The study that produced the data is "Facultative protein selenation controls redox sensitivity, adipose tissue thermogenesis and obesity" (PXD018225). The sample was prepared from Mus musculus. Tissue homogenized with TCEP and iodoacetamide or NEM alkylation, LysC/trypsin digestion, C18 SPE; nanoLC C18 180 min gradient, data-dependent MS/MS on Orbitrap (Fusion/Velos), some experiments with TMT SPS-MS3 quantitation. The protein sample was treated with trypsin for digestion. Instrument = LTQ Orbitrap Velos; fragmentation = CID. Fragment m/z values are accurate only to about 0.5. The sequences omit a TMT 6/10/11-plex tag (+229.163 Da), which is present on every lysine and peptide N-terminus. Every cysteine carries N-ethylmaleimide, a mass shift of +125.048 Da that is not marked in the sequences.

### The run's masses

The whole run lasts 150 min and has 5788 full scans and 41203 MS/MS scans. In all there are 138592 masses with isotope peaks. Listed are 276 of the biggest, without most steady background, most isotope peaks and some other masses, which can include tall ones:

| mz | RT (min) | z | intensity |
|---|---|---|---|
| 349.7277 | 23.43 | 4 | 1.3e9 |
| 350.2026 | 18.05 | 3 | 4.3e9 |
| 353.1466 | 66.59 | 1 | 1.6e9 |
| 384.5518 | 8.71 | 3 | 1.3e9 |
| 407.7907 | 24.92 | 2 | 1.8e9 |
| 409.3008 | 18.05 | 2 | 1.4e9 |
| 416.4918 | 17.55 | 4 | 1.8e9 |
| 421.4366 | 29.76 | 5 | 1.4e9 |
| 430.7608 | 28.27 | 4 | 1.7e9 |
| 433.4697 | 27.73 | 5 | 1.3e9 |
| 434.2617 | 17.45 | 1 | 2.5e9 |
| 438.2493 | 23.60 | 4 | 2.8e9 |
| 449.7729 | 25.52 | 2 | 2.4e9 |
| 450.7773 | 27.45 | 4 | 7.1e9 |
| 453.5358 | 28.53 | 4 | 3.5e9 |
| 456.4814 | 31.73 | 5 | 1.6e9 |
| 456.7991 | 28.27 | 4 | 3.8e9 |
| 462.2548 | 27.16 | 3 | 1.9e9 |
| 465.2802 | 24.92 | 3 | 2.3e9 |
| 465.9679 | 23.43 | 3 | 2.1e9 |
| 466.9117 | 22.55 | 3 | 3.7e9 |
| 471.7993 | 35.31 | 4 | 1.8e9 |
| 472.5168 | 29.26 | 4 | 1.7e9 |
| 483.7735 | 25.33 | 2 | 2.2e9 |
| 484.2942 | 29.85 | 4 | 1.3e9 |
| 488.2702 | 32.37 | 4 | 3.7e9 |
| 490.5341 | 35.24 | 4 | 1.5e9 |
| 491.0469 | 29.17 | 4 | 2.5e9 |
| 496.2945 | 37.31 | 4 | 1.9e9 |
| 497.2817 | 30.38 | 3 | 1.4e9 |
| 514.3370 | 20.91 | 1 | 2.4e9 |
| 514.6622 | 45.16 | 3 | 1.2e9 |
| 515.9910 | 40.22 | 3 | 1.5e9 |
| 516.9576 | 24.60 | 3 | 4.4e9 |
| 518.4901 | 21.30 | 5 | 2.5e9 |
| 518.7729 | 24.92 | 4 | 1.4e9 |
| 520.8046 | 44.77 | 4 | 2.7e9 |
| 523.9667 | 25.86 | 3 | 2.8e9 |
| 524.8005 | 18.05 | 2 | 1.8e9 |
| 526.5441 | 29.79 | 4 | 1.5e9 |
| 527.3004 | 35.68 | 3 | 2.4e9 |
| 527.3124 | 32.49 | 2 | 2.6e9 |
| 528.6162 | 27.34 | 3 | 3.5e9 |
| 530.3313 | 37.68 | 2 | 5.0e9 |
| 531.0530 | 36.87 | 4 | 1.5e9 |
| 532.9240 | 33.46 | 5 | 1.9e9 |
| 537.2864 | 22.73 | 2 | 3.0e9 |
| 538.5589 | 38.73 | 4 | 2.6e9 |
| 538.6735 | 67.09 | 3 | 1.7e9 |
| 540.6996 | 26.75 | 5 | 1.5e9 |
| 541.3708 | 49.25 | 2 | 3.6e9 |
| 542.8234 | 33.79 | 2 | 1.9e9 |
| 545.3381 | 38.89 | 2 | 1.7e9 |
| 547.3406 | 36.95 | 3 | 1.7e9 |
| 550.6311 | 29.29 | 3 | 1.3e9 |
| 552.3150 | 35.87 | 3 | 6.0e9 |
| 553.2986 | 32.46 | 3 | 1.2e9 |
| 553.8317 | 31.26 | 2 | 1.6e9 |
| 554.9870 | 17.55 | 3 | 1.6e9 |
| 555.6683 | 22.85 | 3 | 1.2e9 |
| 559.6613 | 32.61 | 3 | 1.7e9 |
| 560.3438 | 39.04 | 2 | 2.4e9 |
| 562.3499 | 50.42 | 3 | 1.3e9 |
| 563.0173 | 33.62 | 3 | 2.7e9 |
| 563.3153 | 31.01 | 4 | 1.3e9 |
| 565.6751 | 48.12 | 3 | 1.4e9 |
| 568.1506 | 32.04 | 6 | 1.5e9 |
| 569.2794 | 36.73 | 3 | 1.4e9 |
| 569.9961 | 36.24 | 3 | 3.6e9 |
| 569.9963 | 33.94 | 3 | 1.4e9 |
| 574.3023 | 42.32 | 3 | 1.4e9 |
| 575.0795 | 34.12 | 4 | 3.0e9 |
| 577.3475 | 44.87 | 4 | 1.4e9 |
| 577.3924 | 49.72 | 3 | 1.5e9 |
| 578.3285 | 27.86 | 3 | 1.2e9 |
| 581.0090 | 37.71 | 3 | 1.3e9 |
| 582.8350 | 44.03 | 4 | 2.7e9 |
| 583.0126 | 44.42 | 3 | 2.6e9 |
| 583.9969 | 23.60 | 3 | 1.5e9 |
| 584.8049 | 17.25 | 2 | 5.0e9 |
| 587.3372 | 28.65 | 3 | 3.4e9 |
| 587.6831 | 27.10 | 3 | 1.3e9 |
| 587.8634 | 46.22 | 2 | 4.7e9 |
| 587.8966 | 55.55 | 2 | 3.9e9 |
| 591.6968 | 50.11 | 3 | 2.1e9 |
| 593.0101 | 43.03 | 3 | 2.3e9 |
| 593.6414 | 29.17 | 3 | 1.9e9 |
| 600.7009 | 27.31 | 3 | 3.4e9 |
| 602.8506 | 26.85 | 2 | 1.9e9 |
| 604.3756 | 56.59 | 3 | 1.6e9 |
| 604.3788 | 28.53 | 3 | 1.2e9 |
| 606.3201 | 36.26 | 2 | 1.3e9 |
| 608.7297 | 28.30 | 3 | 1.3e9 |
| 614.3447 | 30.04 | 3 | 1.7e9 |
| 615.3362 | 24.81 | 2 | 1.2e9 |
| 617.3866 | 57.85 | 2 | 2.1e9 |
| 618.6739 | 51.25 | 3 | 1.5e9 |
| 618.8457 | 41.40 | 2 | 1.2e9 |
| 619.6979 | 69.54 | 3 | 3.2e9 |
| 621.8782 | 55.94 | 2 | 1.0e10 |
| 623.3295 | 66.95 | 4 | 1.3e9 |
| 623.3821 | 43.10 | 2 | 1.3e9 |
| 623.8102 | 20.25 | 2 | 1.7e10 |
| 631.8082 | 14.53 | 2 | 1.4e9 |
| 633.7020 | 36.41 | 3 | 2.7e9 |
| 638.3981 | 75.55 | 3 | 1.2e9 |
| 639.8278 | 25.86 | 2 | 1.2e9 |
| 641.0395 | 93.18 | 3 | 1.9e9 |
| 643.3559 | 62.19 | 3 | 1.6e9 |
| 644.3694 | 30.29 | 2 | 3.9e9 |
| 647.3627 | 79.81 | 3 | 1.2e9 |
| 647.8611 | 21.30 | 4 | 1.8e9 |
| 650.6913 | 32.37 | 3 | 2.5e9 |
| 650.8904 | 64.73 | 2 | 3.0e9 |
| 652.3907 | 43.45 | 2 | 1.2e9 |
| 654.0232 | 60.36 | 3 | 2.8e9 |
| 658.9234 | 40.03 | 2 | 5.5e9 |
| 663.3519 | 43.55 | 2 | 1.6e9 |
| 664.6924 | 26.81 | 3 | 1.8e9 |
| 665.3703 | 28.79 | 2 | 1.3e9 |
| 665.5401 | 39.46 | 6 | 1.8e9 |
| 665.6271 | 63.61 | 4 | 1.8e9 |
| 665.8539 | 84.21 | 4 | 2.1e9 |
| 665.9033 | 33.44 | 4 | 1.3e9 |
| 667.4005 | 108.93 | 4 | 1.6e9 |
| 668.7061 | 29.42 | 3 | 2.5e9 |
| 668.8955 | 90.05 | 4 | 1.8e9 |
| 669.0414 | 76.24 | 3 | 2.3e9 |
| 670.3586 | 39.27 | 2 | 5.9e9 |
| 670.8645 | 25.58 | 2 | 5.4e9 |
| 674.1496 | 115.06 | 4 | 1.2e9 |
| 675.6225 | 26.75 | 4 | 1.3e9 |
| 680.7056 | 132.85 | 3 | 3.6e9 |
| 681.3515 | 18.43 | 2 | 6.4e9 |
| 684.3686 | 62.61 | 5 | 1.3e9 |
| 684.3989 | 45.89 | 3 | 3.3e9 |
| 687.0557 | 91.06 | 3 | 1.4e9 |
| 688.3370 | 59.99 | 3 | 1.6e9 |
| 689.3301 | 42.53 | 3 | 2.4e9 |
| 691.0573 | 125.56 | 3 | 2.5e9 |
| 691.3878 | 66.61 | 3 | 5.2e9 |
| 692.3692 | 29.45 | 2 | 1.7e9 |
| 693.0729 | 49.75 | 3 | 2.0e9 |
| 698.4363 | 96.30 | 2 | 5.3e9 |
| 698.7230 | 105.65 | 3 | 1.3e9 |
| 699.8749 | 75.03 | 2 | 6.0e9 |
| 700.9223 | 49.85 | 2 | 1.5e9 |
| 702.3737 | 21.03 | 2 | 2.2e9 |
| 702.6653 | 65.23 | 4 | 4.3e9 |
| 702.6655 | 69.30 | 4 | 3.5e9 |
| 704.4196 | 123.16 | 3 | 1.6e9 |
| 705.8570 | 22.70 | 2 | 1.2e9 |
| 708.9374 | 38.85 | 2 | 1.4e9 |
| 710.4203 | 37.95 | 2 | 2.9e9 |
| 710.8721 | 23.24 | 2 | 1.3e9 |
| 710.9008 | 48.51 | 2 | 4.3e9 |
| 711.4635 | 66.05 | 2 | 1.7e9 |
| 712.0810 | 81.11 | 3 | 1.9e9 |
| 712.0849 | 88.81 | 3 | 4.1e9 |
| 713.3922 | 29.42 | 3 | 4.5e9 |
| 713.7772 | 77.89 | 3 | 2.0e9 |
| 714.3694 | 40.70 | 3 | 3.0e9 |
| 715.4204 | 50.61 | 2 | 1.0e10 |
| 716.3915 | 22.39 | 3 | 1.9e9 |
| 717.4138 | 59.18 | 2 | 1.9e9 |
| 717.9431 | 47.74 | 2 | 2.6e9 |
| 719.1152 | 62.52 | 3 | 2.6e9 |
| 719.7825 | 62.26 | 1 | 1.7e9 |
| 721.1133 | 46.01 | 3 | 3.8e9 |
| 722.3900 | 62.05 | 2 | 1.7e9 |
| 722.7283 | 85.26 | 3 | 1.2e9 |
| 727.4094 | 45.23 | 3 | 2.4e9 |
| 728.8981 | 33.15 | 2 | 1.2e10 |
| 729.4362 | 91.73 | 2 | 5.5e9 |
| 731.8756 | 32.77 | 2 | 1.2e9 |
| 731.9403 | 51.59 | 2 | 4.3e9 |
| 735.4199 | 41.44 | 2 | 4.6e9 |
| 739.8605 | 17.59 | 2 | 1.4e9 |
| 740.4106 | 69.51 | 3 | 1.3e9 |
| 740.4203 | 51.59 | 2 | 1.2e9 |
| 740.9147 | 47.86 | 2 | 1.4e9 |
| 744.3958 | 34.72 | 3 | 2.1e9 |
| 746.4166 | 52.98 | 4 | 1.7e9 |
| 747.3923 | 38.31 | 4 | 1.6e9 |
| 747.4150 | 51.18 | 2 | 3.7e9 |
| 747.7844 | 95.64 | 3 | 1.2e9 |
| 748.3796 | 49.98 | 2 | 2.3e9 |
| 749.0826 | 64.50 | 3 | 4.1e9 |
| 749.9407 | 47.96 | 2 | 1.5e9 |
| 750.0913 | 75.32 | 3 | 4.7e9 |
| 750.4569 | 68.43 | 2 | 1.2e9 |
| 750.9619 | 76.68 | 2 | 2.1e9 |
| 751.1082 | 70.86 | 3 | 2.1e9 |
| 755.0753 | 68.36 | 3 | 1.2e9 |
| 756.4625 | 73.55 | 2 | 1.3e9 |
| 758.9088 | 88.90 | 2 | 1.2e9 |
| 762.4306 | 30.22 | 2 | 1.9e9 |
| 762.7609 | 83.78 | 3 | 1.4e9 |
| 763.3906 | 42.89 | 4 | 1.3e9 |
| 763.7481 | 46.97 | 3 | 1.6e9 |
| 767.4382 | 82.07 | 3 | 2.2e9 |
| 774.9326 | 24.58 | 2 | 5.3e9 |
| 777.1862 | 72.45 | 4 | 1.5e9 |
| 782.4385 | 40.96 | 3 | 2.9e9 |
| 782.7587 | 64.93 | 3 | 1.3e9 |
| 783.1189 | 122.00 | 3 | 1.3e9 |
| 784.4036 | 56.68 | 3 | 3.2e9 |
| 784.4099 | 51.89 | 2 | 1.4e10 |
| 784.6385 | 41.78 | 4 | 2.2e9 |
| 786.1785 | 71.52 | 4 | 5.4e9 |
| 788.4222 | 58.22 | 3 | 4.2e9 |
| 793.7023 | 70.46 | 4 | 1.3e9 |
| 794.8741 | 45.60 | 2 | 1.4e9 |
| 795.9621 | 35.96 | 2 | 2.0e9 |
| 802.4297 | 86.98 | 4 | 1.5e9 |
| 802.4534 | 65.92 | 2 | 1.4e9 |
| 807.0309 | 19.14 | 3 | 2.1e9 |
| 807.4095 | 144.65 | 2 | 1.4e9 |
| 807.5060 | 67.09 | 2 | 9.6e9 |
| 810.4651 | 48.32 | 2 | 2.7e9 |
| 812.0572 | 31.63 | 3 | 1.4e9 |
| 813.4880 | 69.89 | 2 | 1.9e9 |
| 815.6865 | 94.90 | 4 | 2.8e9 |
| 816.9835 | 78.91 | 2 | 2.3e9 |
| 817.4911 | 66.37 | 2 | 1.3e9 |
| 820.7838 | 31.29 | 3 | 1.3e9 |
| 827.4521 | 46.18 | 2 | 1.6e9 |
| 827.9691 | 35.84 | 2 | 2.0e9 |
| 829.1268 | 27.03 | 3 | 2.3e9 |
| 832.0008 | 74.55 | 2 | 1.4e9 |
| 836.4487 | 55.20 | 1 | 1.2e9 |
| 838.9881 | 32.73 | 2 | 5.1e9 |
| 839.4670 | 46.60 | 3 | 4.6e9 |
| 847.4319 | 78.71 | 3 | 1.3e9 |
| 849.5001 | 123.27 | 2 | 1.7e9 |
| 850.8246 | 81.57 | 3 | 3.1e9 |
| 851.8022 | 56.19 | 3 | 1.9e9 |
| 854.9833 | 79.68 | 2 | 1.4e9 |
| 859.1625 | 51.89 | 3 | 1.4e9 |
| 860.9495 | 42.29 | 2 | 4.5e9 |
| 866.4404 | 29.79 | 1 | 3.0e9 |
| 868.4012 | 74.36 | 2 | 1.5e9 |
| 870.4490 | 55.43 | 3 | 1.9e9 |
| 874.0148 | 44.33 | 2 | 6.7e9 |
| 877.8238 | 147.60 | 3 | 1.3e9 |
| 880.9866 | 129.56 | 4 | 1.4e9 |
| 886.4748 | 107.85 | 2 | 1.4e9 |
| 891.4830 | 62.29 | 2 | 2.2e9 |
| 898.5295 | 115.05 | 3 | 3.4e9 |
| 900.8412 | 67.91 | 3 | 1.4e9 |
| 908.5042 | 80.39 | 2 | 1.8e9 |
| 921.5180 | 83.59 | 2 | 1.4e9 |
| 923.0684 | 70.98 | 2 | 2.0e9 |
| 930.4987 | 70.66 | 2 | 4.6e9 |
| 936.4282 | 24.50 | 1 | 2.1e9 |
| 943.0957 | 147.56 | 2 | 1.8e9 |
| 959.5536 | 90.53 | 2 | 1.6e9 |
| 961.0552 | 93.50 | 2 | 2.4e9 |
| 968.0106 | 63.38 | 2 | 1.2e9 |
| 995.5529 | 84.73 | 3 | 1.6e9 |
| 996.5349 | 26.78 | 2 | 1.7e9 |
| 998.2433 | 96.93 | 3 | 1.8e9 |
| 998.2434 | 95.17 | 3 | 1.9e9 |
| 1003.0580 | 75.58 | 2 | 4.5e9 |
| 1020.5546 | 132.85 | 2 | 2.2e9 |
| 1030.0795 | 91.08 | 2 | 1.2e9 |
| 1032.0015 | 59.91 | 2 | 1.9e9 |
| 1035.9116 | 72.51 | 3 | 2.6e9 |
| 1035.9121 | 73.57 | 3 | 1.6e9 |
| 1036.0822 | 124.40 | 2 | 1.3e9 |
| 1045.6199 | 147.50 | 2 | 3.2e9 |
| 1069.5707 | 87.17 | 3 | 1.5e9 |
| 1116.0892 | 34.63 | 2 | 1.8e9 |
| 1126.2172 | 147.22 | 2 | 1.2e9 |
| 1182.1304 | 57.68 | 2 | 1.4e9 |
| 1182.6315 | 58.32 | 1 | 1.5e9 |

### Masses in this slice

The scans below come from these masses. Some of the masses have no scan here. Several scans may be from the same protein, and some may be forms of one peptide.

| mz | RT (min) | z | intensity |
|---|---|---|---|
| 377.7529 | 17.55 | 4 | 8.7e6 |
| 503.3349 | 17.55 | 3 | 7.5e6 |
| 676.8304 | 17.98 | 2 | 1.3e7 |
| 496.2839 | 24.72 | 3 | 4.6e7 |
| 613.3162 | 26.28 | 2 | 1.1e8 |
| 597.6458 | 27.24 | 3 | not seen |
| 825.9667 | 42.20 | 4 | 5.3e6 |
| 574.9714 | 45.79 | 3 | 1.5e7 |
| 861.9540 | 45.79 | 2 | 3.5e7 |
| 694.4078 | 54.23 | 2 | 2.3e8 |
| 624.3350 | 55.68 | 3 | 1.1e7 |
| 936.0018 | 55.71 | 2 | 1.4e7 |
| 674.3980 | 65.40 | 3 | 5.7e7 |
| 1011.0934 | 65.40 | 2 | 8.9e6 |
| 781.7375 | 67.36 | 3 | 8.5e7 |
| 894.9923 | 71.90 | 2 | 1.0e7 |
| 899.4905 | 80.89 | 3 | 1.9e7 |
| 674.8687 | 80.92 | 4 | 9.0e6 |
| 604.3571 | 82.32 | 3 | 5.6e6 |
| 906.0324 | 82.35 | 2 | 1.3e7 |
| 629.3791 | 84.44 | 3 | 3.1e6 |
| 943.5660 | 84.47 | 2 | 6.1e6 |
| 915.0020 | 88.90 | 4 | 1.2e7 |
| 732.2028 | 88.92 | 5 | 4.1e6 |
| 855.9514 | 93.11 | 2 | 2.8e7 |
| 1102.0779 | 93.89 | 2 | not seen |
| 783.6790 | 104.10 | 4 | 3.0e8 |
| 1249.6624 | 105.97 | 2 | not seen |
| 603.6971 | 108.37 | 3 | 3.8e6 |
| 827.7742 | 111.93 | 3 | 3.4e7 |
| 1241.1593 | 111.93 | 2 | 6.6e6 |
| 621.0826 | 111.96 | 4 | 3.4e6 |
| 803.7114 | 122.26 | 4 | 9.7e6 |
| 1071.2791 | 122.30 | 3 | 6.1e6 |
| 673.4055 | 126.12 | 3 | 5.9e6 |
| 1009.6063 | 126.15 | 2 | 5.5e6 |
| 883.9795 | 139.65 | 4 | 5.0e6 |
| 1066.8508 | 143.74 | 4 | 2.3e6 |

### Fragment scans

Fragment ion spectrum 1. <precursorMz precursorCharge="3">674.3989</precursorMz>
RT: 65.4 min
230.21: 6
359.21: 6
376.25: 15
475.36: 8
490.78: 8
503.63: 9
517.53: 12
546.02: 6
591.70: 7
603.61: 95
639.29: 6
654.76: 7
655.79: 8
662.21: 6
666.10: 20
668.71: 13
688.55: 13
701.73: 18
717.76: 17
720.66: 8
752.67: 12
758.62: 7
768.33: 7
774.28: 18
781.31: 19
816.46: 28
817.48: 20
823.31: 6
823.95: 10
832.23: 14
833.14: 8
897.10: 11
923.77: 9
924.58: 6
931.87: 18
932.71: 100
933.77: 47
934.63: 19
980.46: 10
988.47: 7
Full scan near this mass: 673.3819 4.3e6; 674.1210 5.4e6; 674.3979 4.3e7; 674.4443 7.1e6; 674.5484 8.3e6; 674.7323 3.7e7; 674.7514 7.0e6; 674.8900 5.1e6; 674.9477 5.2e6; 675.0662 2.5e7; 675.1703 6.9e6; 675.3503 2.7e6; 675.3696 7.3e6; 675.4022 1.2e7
Annotated peaks: [(376.25, "y1 +K"), (475.36, "y2 +V"), (816.46, "y4 +CL"), (988.47, "y6 +GD"), (758.62, "y9++ +KGL"), (832.23, "y10++ +F"), (359.21, "b1 +E"), (517.53, "b5++"), (546.02, "b6++ +G"), (603.61, "b7++ +D"), (717.76, "b8++ +C"), (774.28, "b9++ +L"), (668.71, "precursor-H2O+++")]
Candidate sequences:
* EFKGLGDCLVK (prob. 99%)
Protein: ADP/ATP translocase 2 (Slc25a5, P51881)

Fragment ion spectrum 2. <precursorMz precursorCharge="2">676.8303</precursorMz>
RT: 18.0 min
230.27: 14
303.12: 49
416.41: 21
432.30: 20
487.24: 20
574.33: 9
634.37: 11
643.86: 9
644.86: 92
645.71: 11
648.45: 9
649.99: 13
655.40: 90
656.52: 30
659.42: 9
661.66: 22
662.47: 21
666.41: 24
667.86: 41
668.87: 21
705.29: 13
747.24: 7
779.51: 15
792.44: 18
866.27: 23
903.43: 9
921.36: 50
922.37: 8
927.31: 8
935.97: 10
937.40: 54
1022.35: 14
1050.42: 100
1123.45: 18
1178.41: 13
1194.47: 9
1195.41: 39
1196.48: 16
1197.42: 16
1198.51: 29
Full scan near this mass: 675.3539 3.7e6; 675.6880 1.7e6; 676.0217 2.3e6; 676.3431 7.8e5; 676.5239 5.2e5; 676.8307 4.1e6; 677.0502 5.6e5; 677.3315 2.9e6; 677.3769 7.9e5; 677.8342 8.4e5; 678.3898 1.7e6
Annotated peaks: [(303.12, "y2 +QR"), (432.30, "y3 +E"), (648.45, "y5 +SE"), (779.51, "y6 +M"), (866.27, "y7 +S"), (937.40, "y8 +A"), (416.41, "b1 +W"), (487.24, "b2 +A"), (574.33, "b3 +S"), (705.29, "b4 +M"), (792.44, "b5 +S"), (921.36, "b6 +E"), (1050.42, "b7 +E"), (1178.41, "b8 +Q"), (903.43, "b6-H2O"), (667.86, "precursor-H2O++"), (922.37, "b6 13C")]
Candidate sequences:
* WASMSEEQR (prob. 99%)
Protein: Tyrosine-protein kinase BAZ1B (Baz1b, Q9Z277)

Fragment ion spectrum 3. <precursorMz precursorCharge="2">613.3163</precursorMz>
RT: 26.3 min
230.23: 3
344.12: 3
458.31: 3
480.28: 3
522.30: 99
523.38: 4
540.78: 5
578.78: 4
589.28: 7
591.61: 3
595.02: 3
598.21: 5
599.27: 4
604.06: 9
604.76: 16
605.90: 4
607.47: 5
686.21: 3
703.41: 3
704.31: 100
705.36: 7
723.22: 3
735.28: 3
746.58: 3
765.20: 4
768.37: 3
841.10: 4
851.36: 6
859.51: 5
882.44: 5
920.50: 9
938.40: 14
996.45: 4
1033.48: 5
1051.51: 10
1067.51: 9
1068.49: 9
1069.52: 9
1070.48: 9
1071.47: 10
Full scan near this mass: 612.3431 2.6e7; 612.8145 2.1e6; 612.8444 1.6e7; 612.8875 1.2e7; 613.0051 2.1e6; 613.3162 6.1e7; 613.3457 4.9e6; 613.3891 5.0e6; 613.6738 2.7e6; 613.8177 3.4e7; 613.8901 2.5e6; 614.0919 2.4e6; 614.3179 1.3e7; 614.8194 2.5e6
Annotated peaks: [(522.30, "y4"), (768.37, "y6 +MD"), (882.44, "y7 +N"), (344.12, "b1 +N"), (458.31, "b2 +N"), (589.28, "b3 +M"), (704.31, "b4 +D"), (851.36, "b5 +F"), (938.40, "b6 +S"), (1051.51, "b7 +I"), (686.21, "b4-H2O"), (920.50, "b6-H2O"), (1033.48, "b7-H2O"), (604.06, "precursor-H2O++"), (523.38, "y4 13C"), (705.36, "b4 13C")]
Candidate sequences:
* NNMDFSIR (prob. 99%)
Protein: Tyrosine-protein phosphatase non-receptor type substrate 1 (Sirpa, P97797)

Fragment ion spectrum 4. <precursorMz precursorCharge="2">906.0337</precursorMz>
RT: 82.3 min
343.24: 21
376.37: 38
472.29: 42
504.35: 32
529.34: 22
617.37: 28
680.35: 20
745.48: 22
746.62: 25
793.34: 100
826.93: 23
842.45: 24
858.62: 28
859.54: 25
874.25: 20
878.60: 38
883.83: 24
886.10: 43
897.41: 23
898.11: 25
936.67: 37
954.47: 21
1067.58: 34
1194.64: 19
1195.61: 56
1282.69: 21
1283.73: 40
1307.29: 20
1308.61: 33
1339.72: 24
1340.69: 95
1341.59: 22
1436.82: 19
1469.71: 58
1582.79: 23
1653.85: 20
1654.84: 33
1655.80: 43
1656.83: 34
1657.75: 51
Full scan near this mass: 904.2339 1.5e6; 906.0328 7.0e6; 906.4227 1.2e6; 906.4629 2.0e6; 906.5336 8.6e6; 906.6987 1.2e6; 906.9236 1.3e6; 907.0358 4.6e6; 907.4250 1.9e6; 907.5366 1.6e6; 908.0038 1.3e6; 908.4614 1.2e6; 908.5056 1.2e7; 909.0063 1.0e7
Annotated peaks: [(376.37, "y1 +K"), (504.35, "y2 +Q"), (617.37, "y3 +I"), (745.48, "y4 +Q"), (858.62, "y5 +L"), (1282.69, "y8 +PCV"), (1339.72, "y9 +G"), (343.24, "b1 +L"), (472.29, "b2 +E"), (529.34, "b3 +G"), (1194.64, "b8")]
Candidate sequences:
* LEGPCVLQIQK (prob. 99%)
Protein: Tudor domain-containing protein 3 (Tdrd3, Q91W18)

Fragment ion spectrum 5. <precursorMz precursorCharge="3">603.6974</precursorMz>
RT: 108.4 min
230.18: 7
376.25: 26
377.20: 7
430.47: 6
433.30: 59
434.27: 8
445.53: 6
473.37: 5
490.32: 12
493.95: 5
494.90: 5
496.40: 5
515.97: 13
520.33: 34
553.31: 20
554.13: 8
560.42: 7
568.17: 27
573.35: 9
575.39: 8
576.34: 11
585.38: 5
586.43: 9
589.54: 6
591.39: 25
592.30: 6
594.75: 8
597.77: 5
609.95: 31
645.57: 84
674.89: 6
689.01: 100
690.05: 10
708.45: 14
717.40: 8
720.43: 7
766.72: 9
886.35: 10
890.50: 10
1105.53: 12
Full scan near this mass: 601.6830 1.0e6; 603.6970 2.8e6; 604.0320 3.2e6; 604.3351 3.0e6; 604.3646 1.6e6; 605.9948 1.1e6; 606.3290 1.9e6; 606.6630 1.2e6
Annotated peaks: [(376.25, "y1 +K"), (433.30, "y2 +G"), (520.33, "y3 +S"), (591.39, "y4 +A"), (594.75, "y11++"), (720.43, "b4"), (890.50, "b6 +GL"), (496.40, "b7++ +T"), (1105.53, "b9 +GG"), (553.31, "b9++"), (609.95, "b10++ +I"), (645.57, "b11++ +A"), (689.01, "b12++ +S"), (717.40, "b13++ +G"), (573.35, "y4-H2O"), (490.32, "b2-H2O"), (515.97, "b8-H2O++"), (708.45, "b13-H2O++"), (597.77, "precursor-H2O+++"), (377.20, "y1 13C"), (434.27, "y2 13C"), (592.30, "y4 13C")]
Candidate sequences:
* MFLVGLTGGIASGK (prob. 99%)
Protein: Dephospho-CoA kinase domain-containing protein (Dcakd, Q8BHC4)

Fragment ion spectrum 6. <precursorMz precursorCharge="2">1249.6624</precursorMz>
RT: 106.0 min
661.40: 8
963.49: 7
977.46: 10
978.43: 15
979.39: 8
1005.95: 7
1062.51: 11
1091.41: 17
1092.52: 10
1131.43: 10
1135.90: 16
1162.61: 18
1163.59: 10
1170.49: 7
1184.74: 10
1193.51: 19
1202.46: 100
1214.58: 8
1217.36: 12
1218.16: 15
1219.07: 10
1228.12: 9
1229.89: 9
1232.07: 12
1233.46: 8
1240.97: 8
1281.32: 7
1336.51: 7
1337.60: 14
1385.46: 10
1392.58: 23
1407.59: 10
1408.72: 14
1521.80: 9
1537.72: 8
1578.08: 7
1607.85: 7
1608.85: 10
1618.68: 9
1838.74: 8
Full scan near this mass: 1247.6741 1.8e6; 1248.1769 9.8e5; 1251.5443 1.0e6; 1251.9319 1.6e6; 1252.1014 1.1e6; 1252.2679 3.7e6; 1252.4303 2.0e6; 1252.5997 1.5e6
Annotated peaks: [(661.40, "y3 +WVK"), (1407.59, "y11"), (978.43, "b7"), (1091.41, "b8 +I"), (1336.51, "b11 +ASS"), (1607.85, "b14 +SLA"), (1162.61, "y8 or b9"), (979.39, "b7 13C"), (1092.52, "b8 13C")]
Candidate sequences:
* TFGCGSAIASSSLATEWVK (prob. 90%)
Protein: Iron-sulfur cluster assembly enzyme ISCU (Iscu, Q9D7P6)

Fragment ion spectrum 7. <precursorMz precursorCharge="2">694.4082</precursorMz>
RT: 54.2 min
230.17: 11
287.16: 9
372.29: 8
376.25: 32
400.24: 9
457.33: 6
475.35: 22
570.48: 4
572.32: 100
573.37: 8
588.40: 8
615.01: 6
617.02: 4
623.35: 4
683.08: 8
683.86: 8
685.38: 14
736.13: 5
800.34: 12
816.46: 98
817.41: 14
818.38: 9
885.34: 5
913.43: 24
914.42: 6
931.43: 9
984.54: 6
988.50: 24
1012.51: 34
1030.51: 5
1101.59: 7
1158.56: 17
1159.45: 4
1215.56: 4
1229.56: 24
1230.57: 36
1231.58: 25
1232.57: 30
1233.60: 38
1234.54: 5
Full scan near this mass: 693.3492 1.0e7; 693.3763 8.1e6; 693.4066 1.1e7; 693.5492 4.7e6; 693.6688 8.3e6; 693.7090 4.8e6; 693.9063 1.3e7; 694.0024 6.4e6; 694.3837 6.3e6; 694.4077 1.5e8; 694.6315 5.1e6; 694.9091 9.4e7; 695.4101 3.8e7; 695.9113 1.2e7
Against scan 1, the neutral mass is about 633.37 Da lighter. Shared peaks include that scan's y1, y2, y4 and y6.
Annotated peaks: [(376.25, "y1 +K"), (475.35, "y2 +V"), (588.40, "y3 +L"), (816.46, "y4 +C"), (931.43, "y5 +D"), (988.50, "y6 +G"), (1101.59, "y7 +L"), (287.16, "b1 +G"), (400.24, "b2 +L"), (572.32, "b4 +GD"), (800.34, "b5 +C"), (913.43, "b6 +L"), (1012.51, "b7 +V"), (570.48, "y3-H2O"), (372.29, "a2"), (885.34, "a6"), (984.54, "a7"), (685.38, "precursor-H2O++"), (573.37, "b4 13C"), (817.41, "y4 13C")]
Candidate sequences:
* GLGDCLVK (prob. 99%)
Protein: ADP/ATP translocase 2 (Slc25a5, P51881)

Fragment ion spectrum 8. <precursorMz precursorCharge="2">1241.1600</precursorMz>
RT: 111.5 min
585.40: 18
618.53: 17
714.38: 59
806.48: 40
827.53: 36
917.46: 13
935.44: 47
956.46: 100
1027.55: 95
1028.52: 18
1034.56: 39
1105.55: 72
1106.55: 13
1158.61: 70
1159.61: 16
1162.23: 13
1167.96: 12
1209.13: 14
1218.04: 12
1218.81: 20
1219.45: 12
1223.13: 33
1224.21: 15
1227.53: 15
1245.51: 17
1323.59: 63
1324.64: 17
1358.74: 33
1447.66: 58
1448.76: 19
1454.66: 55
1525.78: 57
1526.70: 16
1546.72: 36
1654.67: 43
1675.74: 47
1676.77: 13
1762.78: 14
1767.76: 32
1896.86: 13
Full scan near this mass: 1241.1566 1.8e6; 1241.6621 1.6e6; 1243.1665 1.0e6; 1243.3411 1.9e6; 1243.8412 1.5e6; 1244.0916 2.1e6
Annotated peaks: [(806.48, "y6"), (935.44, "y7 +E"), (1034.56, "y8 +V"), (1105.55, "y9 +A"), (1323.59, "y11 +SM"), (1454.66, "y12 +M"), (1525.78, "y13 +A"), (1654.67, "y14 +E"), (1767.76, "y15 +L"), (1896.86, "y16 +E"), (585.40, "b3 +ELL"), (714.38, "b4 +E"), (827.53, "b5 +L"), (956.46, "b6 +E"), (1027.55, "b7 +A"), (1158.61, "b8 +M"), (1245.51, "b9 +S"), (1447.66, "b11 +MA"), (1546.72, "b12 +V"), (1675.74, "b13 +E"), (1762.78, "b14 +S"), (917.46, "y7-H2O"), (1227.53, "b9-H2O"), (1028.52, "b7 13C"), (1106.55, "y9 13C"), (1159.61, "b8 13C"), (1324.64, "y11 13C"), (1448.76, "b11 13C"), (1526.70, "y13 13C"), (1676.77, "b13 13C")]
Candidate sequences:
* ELLELEAMSMAVESTGNAK (prob. 99%)
Protein: Major vault protein (Mvp, Q9EQK5)

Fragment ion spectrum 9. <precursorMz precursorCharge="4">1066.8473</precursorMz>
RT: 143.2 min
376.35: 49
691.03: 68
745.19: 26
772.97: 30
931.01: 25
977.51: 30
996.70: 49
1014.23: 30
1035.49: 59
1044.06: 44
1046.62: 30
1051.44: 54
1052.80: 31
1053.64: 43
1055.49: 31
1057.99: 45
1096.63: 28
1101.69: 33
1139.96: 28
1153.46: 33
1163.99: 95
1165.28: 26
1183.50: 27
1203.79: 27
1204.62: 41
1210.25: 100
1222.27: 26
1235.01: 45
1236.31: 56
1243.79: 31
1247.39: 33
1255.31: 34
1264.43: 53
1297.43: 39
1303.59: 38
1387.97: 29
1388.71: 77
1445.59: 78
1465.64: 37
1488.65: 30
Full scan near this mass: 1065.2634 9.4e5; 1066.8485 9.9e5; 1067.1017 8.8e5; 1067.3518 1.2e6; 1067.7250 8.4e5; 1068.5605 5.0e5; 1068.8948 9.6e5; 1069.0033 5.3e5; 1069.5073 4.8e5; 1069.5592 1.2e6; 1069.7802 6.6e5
Annotated peaks: [(376.35, "y1 +K"), (977.51, "y7"), (1488.65, "y12"), (745.19, "y12++"), (691.03, "b8++"), (996.70, "b15++"), (1247.39, "b20++"), (1303.59, "b21++ +I"), (1388.71, "b23++ +GI"), (1445.59, "b24++ +N"), (931.01, "b14-H2O++")]
Candidate sequences:
* FAAEEFKVPAATSAIITN[Deamidated]DGIGINPAQTAGNVFLK (prob. 55%)
* FAAEEFKVPAATSAIITNDGIGIN[Deamidated]PAQTAGNVFLK (prob. 10%)
Protein: Ubiquitin-fold modifier 1 (Ufm1, P61961), if the peptide is right

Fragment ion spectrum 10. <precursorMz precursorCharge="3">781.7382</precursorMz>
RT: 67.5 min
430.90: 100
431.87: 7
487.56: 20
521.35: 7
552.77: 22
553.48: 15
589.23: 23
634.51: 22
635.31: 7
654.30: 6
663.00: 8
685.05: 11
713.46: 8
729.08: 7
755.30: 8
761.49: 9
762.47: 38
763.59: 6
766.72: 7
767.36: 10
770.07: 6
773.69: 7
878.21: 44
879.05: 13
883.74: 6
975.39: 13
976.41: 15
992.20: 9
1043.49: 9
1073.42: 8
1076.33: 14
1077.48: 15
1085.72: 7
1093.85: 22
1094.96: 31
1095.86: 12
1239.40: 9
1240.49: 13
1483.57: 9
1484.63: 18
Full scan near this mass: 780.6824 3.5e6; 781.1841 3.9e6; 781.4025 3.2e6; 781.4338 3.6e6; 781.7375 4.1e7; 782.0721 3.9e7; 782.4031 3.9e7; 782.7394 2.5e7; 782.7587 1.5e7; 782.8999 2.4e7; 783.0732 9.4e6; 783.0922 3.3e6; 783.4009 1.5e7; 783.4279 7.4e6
Annotated peaks: [(589.23, "y3 +CWR"), (975.39, "y7"), (1076.33, "y8 +T"), (1239.40, "y9 +Y"), (1483.57, "y11 +IM"), (430.90, "b4++"), (487.56, "b5++ +I"), (552.77, "b6++ +M"), (634.51, "b7++ +Y"), (685.05, "b8++ +T"), (713.46, "b9++ +G"), (878.21, "b12++ +TLD"), (992.20, "b13++ +C"), (755.30, "b10-NH3++ or b10-H2O++")]
Candidate sequences:
* KGTDIMYTGTLDCWR (prob. 99%)
Protein: ADP/ATP translocase 2 (Slc25a5, P51881)

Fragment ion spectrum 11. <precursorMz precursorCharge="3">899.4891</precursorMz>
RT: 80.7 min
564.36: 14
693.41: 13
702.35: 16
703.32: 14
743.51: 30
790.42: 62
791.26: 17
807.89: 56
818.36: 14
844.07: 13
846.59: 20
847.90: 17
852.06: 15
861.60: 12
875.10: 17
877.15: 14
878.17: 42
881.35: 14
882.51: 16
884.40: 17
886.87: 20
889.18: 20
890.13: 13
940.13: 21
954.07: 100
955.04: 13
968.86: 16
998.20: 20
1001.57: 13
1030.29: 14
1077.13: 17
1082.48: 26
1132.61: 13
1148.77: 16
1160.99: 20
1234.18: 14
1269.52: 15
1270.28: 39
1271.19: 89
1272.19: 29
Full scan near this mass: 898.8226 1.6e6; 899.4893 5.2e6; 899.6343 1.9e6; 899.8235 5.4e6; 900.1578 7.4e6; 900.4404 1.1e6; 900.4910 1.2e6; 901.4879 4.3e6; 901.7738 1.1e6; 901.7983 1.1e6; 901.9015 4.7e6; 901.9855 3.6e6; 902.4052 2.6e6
Annotated peaks: [(564.36, "y3 +MGK"), (693.41, "y4 +E"), (790.42, "y5 +P"), (1082.48, "y7 +YE"), (877.15, "y11++"), (998.20, "y13++ +IE"), (1077.13, "y15++ +SA"), (702.35, "b5"), (743.51, "b10++"), (807.89, "b11++ +E"), (954.07, "b13++ +YE"), (1160.99, "b17++"), (1132.61, "b16++ or y16-H2O++"), (791.26, "y5 13C")]
Candidate sequences:
* NAESAIEALKEYEPEMGK (prob. 99%)
Protein: Sarcoplasmic/endoplasmic reticulum calcium ATPase 3 (Atp2a3, Q64518)

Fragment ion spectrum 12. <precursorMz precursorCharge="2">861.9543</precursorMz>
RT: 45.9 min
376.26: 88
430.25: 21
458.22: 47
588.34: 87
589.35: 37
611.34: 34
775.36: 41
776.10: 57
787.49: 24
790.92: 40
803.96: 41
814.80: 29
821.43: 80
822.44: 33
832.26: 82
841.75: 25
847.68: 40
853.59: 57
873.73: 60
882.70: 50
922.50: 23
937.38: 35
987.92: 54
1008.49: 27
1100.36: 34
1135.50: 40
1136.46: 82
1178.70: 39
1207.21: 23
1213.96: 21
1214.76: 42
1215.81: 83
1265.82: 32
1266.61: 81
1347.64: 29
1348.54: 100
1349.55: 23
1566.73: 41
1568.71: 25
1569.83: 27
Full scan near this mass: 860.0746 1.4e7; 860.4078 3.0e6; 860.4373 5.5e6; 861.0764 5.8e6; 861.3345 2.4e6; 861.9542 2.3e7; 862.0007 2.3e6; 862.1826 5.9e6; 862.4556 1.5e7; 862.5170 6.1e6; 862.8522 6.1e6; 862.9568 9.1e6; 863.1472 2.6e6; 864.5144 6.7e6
Annotated peaks: [(376.26, "y1 +K"), (588.34, "y3 +PD"), (787.49, "y5 +AQ"), (1265.82, "y9"), (458.22, "b1 +C"), (1135.50, "b7"), (1347.64, "b9 +PD"), (430.25, "a1"), (589.35, "y3 13C")]
Candidate sequences:
* CPFYAAQPDK (prob. 98%)
Protein: Heme oxygenase 2 (Hmox2, O70252)

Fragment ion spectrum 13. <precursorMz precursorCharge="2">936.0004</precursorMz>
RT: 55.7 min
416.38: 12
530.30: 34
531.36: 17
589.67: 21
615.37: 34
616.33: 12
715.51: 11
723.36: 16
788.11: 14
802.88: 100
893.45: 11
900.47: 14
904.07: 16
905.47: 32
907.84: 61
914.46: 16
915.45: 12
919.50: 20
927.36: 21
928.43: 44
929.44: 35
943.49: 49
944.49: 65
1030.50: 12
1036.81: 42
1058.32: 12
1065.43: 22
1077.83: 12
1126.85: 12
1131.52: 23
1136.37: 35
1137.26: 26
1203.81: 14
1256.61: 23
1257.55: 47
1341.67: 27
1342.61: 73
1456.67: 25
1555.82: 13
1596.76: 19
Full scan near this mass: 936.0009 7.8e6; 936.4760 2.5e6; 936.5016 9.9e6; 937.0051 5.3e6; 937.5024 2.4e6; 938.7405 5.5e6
Annotated peaks: [(615.37, "y5"), (943.49, "y8 +TQV"), (1341.67, "y11 +PWD"), (416.38, "b2 +SV"), (530.30, "b3 +N"), (928.43, "b6 +PWD"), (1256.61, "b9 +TQV"), (900.47, "a6"), (616.33, "y5 13C")]
Candidate sequences:
* SVNPWDTQVPLETR (prob. 90%)
Protein: Leukocyte immunoglobulin-like receptor subfamily B member 4A (Lilrb4a, Q64281)

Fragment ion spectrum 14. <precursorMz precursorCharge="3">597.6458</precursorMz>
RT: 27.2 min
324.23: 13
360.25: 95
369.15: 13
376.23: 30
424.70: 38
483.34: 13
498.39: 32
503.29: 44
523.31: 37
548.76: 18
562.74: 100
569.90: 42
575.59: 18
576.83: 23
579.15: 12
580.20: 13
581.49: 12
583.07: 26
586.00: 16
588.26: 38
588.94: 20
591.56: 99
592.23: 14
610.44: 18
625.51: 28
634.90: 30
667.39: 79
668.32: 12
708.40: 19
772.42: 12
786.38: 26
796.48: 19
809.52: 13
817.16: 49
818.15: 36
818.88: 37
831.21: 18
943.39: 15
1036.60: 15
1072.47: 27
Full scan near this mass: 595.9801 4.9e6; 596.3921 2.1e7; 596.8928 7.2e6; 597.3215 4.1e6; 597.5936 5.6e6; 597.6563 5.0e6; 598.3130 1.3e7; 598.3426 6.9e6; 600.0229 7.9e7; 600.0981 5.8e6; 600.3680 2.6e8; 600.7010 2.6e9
Annotated peaks: [(376.23, "y1 +K"), (523.31, "y2 +F"), (610.44, "y3 +S"), (667.39, "y4 +G"), (796.48, "y5 +E"), (943.39, "y6 +F"), (1072.47, "y7 +E"), (360.25, "b4++"), (424.70, "b5++ +E"), (498.39, "b6++ +F"), (562.74, "b7++ +E"), (634.90, "b9++ +GS"), (708.40, "b10++ +F"), (668.32, "y4 13C")]
Candidate sequences:
* RMSDEFEGSFK (prob. 99%)
Protein: Bcl2-associated agonist of cell death (Bad, Q61337)

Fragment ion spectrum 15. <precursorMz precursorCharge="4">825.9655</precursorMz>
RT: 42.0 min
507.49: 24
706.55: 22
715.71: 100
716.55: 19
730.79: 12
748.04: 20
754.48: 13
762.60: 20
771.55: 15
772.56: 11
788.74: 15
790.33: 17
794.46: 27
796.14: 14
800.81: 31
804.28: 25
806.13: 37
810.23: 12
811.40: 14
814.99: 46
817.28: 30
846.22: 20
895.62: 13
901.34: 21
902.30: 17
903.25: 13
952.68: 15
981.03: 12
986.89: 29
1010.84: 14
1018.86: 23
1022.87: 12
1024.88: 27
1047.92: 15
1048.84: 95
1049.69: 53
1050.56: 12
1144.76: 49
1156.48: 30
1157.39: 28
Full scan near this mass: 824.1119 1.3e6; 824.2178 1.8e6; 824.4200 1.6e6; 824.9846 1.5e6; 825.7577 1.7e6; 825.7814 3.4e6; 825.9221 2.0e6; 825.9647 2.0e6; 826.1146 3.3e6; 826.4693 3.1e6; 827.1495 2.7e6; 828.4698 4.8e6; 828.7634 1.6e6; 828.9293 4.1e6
Annotated peaks: [(804.28, "y7"), (901.34, "y8 +P"), (1156.48, "y11 +PAS"), (806.13, "y13++ +PK"), (730.79, "y19+++"), (814.99, "y21+++ +RP"), (507.49, "b7++"), (788.74, "b13++"), (715.71, "b16+++ +NPK"), (771.55, "b18+++ +PA"), (800.81, "b19+++ +S")]
Candidate sequences:
* NTTPLTRPPPGLTNPKPASPWSSTAPR at M+1 (prob. 50%)
* NTTPLTRPPPGLTN[Deamidated]PKPASPWSSTAPR (prob. 30%)
* N[Deamidated]TTPLTRPPPGLTNPKPASPWSSTAPR (prob. 5%)
Protein: Trinucleotide repeat-containing gene 6B protein (Tnrc6b, Q8BKI2)

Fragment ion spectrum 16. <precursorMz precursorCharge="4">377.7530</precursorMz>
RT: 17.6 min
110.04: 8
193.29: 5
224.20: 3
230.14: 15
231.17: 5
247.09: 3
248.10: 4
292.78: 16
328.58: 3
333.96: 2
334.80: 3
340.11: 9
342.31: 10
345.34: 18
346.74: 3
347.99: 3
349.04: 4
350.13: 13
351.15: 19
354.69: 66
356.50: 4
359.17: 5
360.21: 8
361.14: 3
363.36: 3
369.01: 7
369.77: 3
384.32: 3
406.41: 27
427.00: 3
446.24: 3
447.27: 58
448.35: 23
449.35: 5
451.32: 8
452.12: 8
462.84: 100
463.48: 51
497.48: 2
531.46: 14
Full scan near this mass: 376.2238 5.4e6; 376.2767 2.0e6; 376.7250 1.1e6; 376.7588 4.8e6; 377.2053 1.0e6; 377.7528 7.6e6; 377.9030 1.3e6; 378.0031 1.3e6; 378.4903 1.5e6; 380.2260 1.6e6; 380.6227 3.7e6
Annotated peaks: [(447.27, "y2 +AK"), (292.78, "y3++ +H"), (350.13, "b4++"), (531.46, "b7++ +LLH"), (354.69, "b7+++"), (110.04, "imm H"), (448.35, "y2 13C")]
Candidate sequences:
* RQAILLHAK (prob. 99%)
Protein: Dephospho-CoA kinase domain-containing protein (Dcakd, Q8BHC4)

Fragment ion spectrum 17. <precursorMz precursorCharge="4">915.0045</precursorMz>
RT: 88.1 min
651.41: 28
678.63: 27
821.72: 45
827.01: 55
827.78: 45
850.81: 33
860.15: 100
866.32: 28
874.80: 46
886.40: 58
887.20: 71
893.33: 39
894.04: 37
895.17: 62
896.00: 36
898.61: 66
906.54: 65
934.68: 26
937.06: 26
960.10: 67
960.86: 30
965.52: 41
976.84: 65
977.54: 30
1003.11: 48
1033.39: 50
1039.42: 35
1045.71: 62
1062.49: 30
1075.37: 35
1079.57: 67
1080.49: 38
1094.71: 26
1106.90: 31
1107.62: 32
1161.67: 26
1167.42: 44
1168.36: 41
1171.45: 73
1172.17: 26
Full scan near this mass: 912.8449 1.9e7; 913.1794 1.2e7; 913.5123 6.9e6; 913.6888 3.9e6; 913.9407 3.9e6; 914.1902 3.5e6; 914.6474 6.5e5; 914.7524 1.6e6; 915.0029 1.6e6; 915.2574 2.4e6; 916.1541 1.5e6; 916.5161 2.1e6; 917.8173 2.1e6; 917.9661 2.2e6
Annotated peaks: [(651.41, "y3 +QFK"), (1079.57, "y7"), (934.68, "y13++"), (678.63, "b9++"), (821.72, "b12++ +GTQ"), (895.17, "b13++ +F"), (976.84, "b14++ +Y"), (1033.39, "b15++ +L"), (1106.90, "b16++ +F"), (1171.45, "b17++ +E"), (1161.67, "y8-NH3"), (1080.49, "y7 13C")]
Candidate sequences:
* ALKLPSTGEGTQFYLFEHVDNAQQFK at M+1 (prob. 95%)
Protein: Heme oxygenase 2 (Hmox2, O70252)

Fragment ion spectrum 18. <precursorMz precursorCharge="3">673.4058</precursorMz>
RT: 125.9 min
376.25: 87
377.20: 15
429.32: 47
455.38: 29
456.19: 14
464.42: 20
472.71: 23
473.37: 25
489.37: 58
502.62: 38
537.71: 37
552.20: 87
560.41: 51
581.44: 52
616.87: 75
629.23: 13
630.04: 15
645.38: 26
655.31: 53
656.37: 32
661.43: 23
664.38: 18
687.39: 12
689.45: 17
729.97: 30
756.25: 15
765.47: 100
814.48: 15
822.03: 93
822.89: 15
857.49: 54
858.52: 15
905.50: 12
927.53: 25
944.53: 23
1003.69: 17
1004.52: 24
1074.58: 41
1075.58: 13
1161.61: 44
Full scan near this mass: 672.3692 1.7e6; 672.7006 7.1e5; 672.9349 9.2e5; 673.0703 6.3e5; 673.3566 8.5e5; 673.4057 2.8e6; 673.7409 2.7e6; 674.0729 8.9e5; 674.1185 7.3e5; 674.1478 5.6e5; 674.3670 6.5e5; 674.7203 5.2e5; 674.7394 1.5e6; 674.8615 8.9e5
Annotated peaks: [(376.25, "y1 +K"), (489.37, "y2 +L"), (560.41, "y3 +A"), (689.45, "y4 +E"), (857.49, "y6 +PA"), (429.32, "y6++"), (944.53, "y7 +S"), (472.71, "y7++"), (814.48, "b6"), (927.53, "b7 +L"), (464.42, "b7++"), (1074.58, "b8 +F"), (537.71, "b8++"), (1161.61, "b9 +S"), (581.44, "b9++"), (630.04, "b10++ +P"), (729.97, "b12++ +AE"), (765.47, "b13++ +A"), (822.03, "b14++ +L"), (455.38, "b7-H2O++"), (377.20, "y1 13C"), (858.52, "y6 13C"), (1075.58, "b8 13C")]
Candidate sequences:
* ALQ[Deamidated]LGTLFSPAEALK (prob. 90%)
Protein: Enoyl-CoA delta isomerase 1, mitochondrial (Eci1, P42125)

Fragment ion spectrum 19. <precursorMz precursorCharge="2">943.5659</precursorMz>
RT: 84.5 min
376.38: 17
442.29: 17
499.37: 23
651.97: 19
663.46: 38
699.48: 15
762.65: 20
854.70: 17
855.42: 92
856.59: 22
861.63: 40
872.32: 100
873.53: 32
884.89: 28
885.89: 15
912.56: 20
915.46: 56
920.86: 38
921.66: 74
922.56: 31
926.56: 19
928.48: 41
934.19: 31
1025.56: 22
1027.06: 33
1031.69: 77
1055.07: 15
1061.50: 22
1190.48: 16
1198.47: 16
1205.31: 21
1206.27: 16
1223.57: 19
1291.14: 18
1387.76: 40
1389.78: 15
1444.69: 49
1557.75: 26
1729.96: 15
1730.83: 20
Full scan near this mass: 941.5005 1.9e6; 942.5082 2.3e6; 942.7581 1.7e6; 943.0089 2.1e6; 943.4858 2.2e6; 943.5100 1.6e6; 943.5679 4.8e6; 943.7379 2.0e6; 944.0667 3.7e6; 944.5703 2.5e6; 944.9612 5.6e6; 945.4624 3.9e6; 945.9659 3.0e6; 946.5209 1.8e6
Annotated peaks: [(376.38, "y1 +K"), (663.46, "y3 +TW"), (762.65, "y4 +V"), (861.63, "y5 +V"), (1031.69, "y7 +GI"), (1387.76, "y11"), (1444.69, "y12 +G"), (1557.75, "y13 +L"), (442.29, "b2 +VL"), (499.37, "b3 +G"), (855.42, "b7"), (912.56, "b8 +G"), (1025.56, "b9 +I"), (934.19, "precursor-H2O++"), (856.59, "b7 13C")]
Candidate sequences:
* VLGPGSDGIVVTWK (prob. 99%)
Protein: Triple functional domain protein (Trio, Q0KL02)

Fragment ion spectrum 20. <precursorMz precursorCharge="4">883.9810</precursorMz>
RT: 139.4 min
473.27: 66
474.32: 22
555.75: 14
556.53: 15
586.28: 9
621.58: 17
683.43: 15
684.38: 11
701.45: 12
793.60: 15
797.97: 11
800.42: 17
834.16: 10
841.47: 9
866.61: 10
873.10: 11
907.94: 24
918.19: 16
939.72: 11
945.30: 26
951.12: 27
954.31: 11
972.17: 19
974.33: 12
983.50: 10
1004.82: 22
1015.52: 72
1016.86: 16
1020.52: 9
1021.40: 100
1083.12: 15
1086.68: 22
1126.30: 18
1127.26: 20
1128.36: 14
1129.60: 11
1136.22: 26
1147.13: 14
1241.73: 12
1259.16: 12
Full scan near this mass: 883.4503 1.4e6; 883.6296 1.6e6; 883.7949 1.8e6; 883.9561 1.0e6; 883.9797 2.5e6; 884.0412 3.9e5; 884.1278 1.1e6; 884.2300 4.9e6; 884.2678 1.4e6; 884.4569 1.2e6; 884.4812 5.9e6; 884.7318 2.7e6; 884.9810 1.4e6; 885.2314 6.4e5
Annotated peaks: [(473.27, "y2 +PK"), (586.28, "y3 +L"), (974.33, "y15++"), (701.45, "b4"), (800.42, "b5 +V"), (1015.52, "b7 +QS"), (1241.73, "b9 +LI"), (907.94, "b14++"), (1021.40, "b16++ +IN"), (841.47, "b13-H2O++"), (683.43, "y4-NH3 or b4-H2O"), (474.32, "y2 13C")]
Candidate sequences:
* EITQVQSLIQDTNDINDITYADLNLPK (prob. 90%)
Protein: Tyrosine-protein phosphatase non-receptor type substrate 1 (Sirpa, P97797)

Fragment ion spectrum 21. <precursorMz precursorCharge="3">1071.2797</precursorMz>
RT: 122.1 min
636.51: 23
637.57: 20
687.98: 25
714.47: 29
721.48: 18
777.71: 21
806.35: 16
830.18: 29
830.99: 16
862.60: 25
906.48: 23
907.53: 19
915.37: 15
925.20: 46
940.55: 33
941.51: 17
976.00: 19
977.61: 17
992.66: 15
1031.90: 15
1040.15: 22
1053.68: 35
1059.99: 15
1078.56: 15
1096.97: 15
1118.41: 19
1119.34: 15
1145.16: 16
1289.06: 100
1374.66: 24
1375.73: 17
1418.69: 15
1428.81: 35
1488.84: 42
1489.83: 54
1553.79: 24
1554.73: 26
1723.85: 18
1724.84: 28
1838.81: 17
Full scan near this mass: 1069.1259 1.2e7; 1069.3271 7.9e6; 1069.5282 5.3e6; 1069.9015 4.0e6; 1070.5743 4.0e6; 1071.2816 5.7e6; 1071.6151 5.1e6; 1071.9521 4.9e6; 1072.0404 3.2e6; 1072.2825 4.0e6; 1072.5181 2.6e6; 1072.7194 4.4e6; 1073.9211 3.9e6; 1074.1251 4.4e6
Annotated peaks: [(636.51, "y3 +FLK"), (906.48, "y6 +GNV"), (977.61, "y7 +A"), (1078.56, "y8 +T"), (1374.66, "y11 +PAQ"), (687.98, "y11++"), (1488.84, "y12 +N"), (830.18, "y14++ +GI"), (915.37, "y16++ +GI"), (940.55, "b8"), (1053.68, "b9 +I"), (1553.79, "b14"), (777.71, "b14++"), (806.35, "b15++ +G"), (1723.85, "b16 +I"), (862.60, "b16++"), (1118.41, "b21++"), (1289.06, "b25++"), (1418.69, "b27++ +FL"), (941.51, "b8 13C"), (1375.73, "y11 13C"), (1554.73, "b14 13C")]
Candidate sequences:
* VPAATSAIITNDGIGINPAQTAGNVFLK (prob. 90%)
Protein: Ubiquitin-fold modifier 1 (Ufm1, P61961)

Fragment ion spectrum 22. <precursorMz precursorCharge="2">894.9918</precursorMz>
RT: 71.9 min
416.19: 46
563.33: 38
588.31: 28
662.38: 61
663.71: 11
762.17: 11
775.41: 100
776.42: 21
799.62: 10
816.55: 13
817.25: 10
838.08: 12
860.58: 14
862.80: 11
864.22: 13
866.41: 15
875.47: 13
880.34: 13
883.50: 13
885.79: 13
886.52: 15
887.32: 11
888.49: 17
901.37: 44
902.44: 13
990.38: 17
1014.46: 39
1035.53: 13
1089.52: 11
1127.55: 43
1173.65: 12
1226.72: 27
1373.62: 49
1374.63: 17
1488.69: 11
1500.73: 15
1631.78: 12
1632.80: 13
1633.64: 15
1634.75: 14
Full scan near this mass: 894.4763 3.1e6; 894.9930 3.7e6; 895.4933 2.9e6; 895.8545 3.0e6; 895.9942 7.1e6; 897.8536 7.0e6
Annotated peaks: [(588.31, "y5"), (901.37, "y8 +PSE"), (1014.46, "y9 +I"), (1127.55, "y10 +I"), (1226.72, "y11 +V"), (1373.62, "y12 +F"), (1488.69, "y13 +D"), (416.19, "b2 +AD"), (563.33, "b3 +F"), (662.38, "b4 +V"), (775.41, "b5 +I"), (888.49, "b6 +I"), (1500.73, "b12"), (860.58, "a6"), (1173.65, "a9"), (885.79, "precursor-H2O++"), (776.42, "b5 13C"), (902.44, "y8 13C"), (1374.63, "y12 13C")]
Candidate sequences:
* ADFVIIPSEGIENR (prob. 99%)
Protein: Dixin (Dixdc1, Q80Y83)

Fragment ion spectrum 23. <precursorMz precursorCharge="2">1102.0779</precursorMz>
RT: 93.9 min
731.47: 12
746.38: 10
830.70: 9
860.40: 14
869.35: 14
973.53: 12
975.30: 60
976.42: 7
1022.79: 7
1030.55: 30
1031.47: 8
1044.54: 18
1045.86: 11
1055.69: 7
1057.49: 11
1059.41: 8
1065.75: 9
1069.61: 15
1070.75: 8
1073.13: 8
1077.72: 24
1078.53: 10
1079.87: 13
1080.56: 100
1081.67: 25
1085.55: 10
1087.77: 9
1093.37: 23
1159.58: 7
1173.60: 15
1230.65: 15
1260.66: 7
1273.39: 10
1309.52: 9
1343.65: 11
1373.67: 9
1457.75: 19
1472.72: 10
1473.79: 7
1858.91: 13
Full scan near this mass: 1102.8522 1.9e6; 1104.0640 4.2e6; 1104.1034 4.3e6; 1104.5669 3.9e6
Annotated peaks: [(731.47, "y7"), (1030.55, "y10 +SLV"), (1159.58, "y11 +E"), (1230.65, "y12 +A"), (1343.65, "y13 +I"), (1457.75, "y14 +N"), (1858.91, "y18"), (746.38, "b5"), (860.40, "b6 +N"), (973.53, "b7 +I"), (1044.54, "b8 +A"), (1173.60, "b9 +E"), (1260.66, "b10 +S"), (1373.67, "b11 +L"), (1472.72, "b12 +V"), (1093.37, "precursor-H2O++"), (1031.47, "y10 13C"), (1473.79, "b12 13C")]
Candidate sequences:
* DTNGENIAESLVAE[Methyl]GLATR (prob. 80%)
Protein: Staphylococcal nuclease domain-containing protein 1 (Snd1, Q78PY7), if the peptide is right

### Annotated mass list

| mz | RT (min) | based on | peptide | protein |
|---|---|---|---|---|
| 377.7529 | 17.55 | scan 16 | RQAILLHAK | Dcakd |
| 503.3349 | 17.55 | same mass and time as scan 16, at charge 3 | RQAILLHAK | Dcakd |
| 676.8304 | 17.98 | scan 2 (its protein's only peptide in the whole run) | WASMSEEQR | Baz1b (rests on one peptide) |
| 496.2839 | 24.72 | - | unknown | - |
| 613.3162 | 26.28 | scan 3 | NNMDFSIR | Sirpa |
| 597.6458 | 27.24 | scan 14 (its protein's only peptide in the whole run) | RMSDEFEGSFK | Bad (rests on one peptide) |
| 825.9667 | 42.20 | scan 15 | NTTPLTRPPPGLTNPKPASPWSSTAPR at M+1 (modification uncertain) | Tnrc6b |
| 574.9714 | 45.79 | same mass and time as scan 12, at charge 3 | CPFYAAQPDK | Hmox2 |
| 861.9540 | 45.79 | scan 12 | CPFYAAQPDK | Hmox2 |
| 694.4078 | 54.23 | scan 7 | GLGDCLVK | Slc25a5 |
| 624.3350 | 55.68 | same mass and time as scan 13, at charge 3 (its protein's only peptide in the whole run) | SVNPWDTQVPLETR | Lilrb4a (rests on one peptide) |
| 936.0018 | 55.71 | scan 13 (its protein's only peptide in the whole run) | SVNPWDTQVPLETR | Lilrb4a (rests on one peptide) |
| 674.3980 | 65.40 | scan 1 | EFKGLGDCLVK | Slc25a5 |
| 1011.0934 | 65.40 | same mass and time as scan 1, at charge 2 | EFKGLGDCLVK | Slc25a5 |
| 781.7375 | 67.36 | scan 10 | KGTDIMYTGTLDCWR | Slc25a5 |
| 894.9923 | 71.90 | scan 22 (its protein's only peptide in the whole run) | ADFVIIPSEGIENR | Dixdc1 (rests on one peptide) |
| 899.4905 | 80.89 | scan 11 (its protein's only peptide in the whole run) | NAESAIEALKEYEPEMGK | Atp2a3 (rests on one peptide) |
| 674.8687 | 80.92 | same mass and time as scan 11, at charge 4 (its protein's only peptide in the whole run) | NAESAIEALKEYEPEMGK | Atp2a3 (rests on one peptide) |
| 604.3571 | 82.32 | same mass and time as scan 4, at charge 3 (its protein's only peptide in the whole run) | LEGPCVLQIQK | Tdrd3 (rests on one peptide) |
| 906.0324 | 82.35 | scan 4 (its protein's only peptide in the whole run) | LEGPCVLQIQK | Tdrd3 (rests on one peptide) |
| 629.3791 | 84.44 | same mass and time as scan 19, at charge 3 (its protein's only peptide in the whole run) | VLGPGSDGIVVTWK | Trio (rests on one peptide) |
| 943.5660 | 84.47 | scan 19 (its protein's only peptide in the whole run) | VLGPGSDGIVVTWK | Trio (rests on one peptide) |
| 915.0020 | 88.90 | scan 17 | ALKLPSTGEGTQFYLFEHVDNAQQFK at M+1 | Hmox2 |
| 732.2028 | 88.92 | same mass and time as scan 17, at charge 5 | ALKLPSTGEGTQFYLFEHVDNAQQFK at M+1 | Hmox2 |
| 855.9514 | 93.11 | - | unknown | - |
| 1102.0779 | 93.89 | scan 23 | DTNGENIAESLVAE[Methyl]GLATR (uncertain) | Snd1, if the peptide is right |
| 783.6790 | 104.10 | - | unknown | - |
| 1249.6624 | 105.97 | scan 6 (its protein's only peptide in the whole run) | TFGCGSAIASSSLATEWVK | Iscu (rests on one peptide) |
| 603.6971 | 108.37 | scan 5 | MFLVGLTGGIASGK | Dcakd |
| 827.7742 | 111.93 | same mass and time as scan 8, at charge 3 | ELLELEAMSMAVESTGNAK | Mvp |
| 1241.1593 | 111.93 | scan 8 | ELLELEAMSMAVESTGNAK | Mvp |
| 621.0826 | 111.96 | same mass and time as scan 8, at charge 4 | ELLELEAMSMAVESTGNAK | Mvp |
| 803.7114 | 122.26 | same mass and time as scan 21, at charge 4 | VPAATSAIITNDGIGINPAQTAGNVFLK | Ufm1 |
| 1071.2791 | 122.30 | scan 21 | VPAATSAIITNDGIGINPAQTAGNVFLK | Ufm1 |
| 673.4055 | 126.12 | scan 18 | ALQ[Deamidated]LGTLFSPAEALK | Eci1 |
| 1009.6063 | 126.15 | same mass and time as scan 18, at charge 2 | ALQ[Deamidated]LGTLFSPAEALK | Eci1 |
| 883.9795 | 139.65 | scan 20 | EITQVQSLIQDTNDINDITYADLNLPK | Sirpa |
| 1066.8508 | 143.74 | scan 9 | FAAEEFKVPAATSAIITN[Deamidated]DGIGINPAQTAGNVFLK (uncertain) | Ufm1, if the peptide is right |

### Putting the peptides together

- Scans 1, 7 and 10: 3 peptides of ADP/ATP translocase 2 (Slc25a5, P51881). These scans cover residues 153-163 and 245-259 of its 298 residues.
- Scans 3 and 20: 2 peptides of Tyrosine-protein phosphatase non-receptor type substrate 1 (Sirpa, P97797). These scans cover residues 100-107 and 421-447 of its 513 residues.
- Scans 5 and 16: 2 peptides of Dephospho-CoA kinase domain-containing protein (Dcakd, Q8BHC4). These scans cover residues 1-14 and 187-195 of its 231 residues.
- Scans 12 and 17: 2 peptides of Heme oxygenase 2 (Hmox2, O70252). These scans cover residues 173-198 and 264-273 of its 315 residues.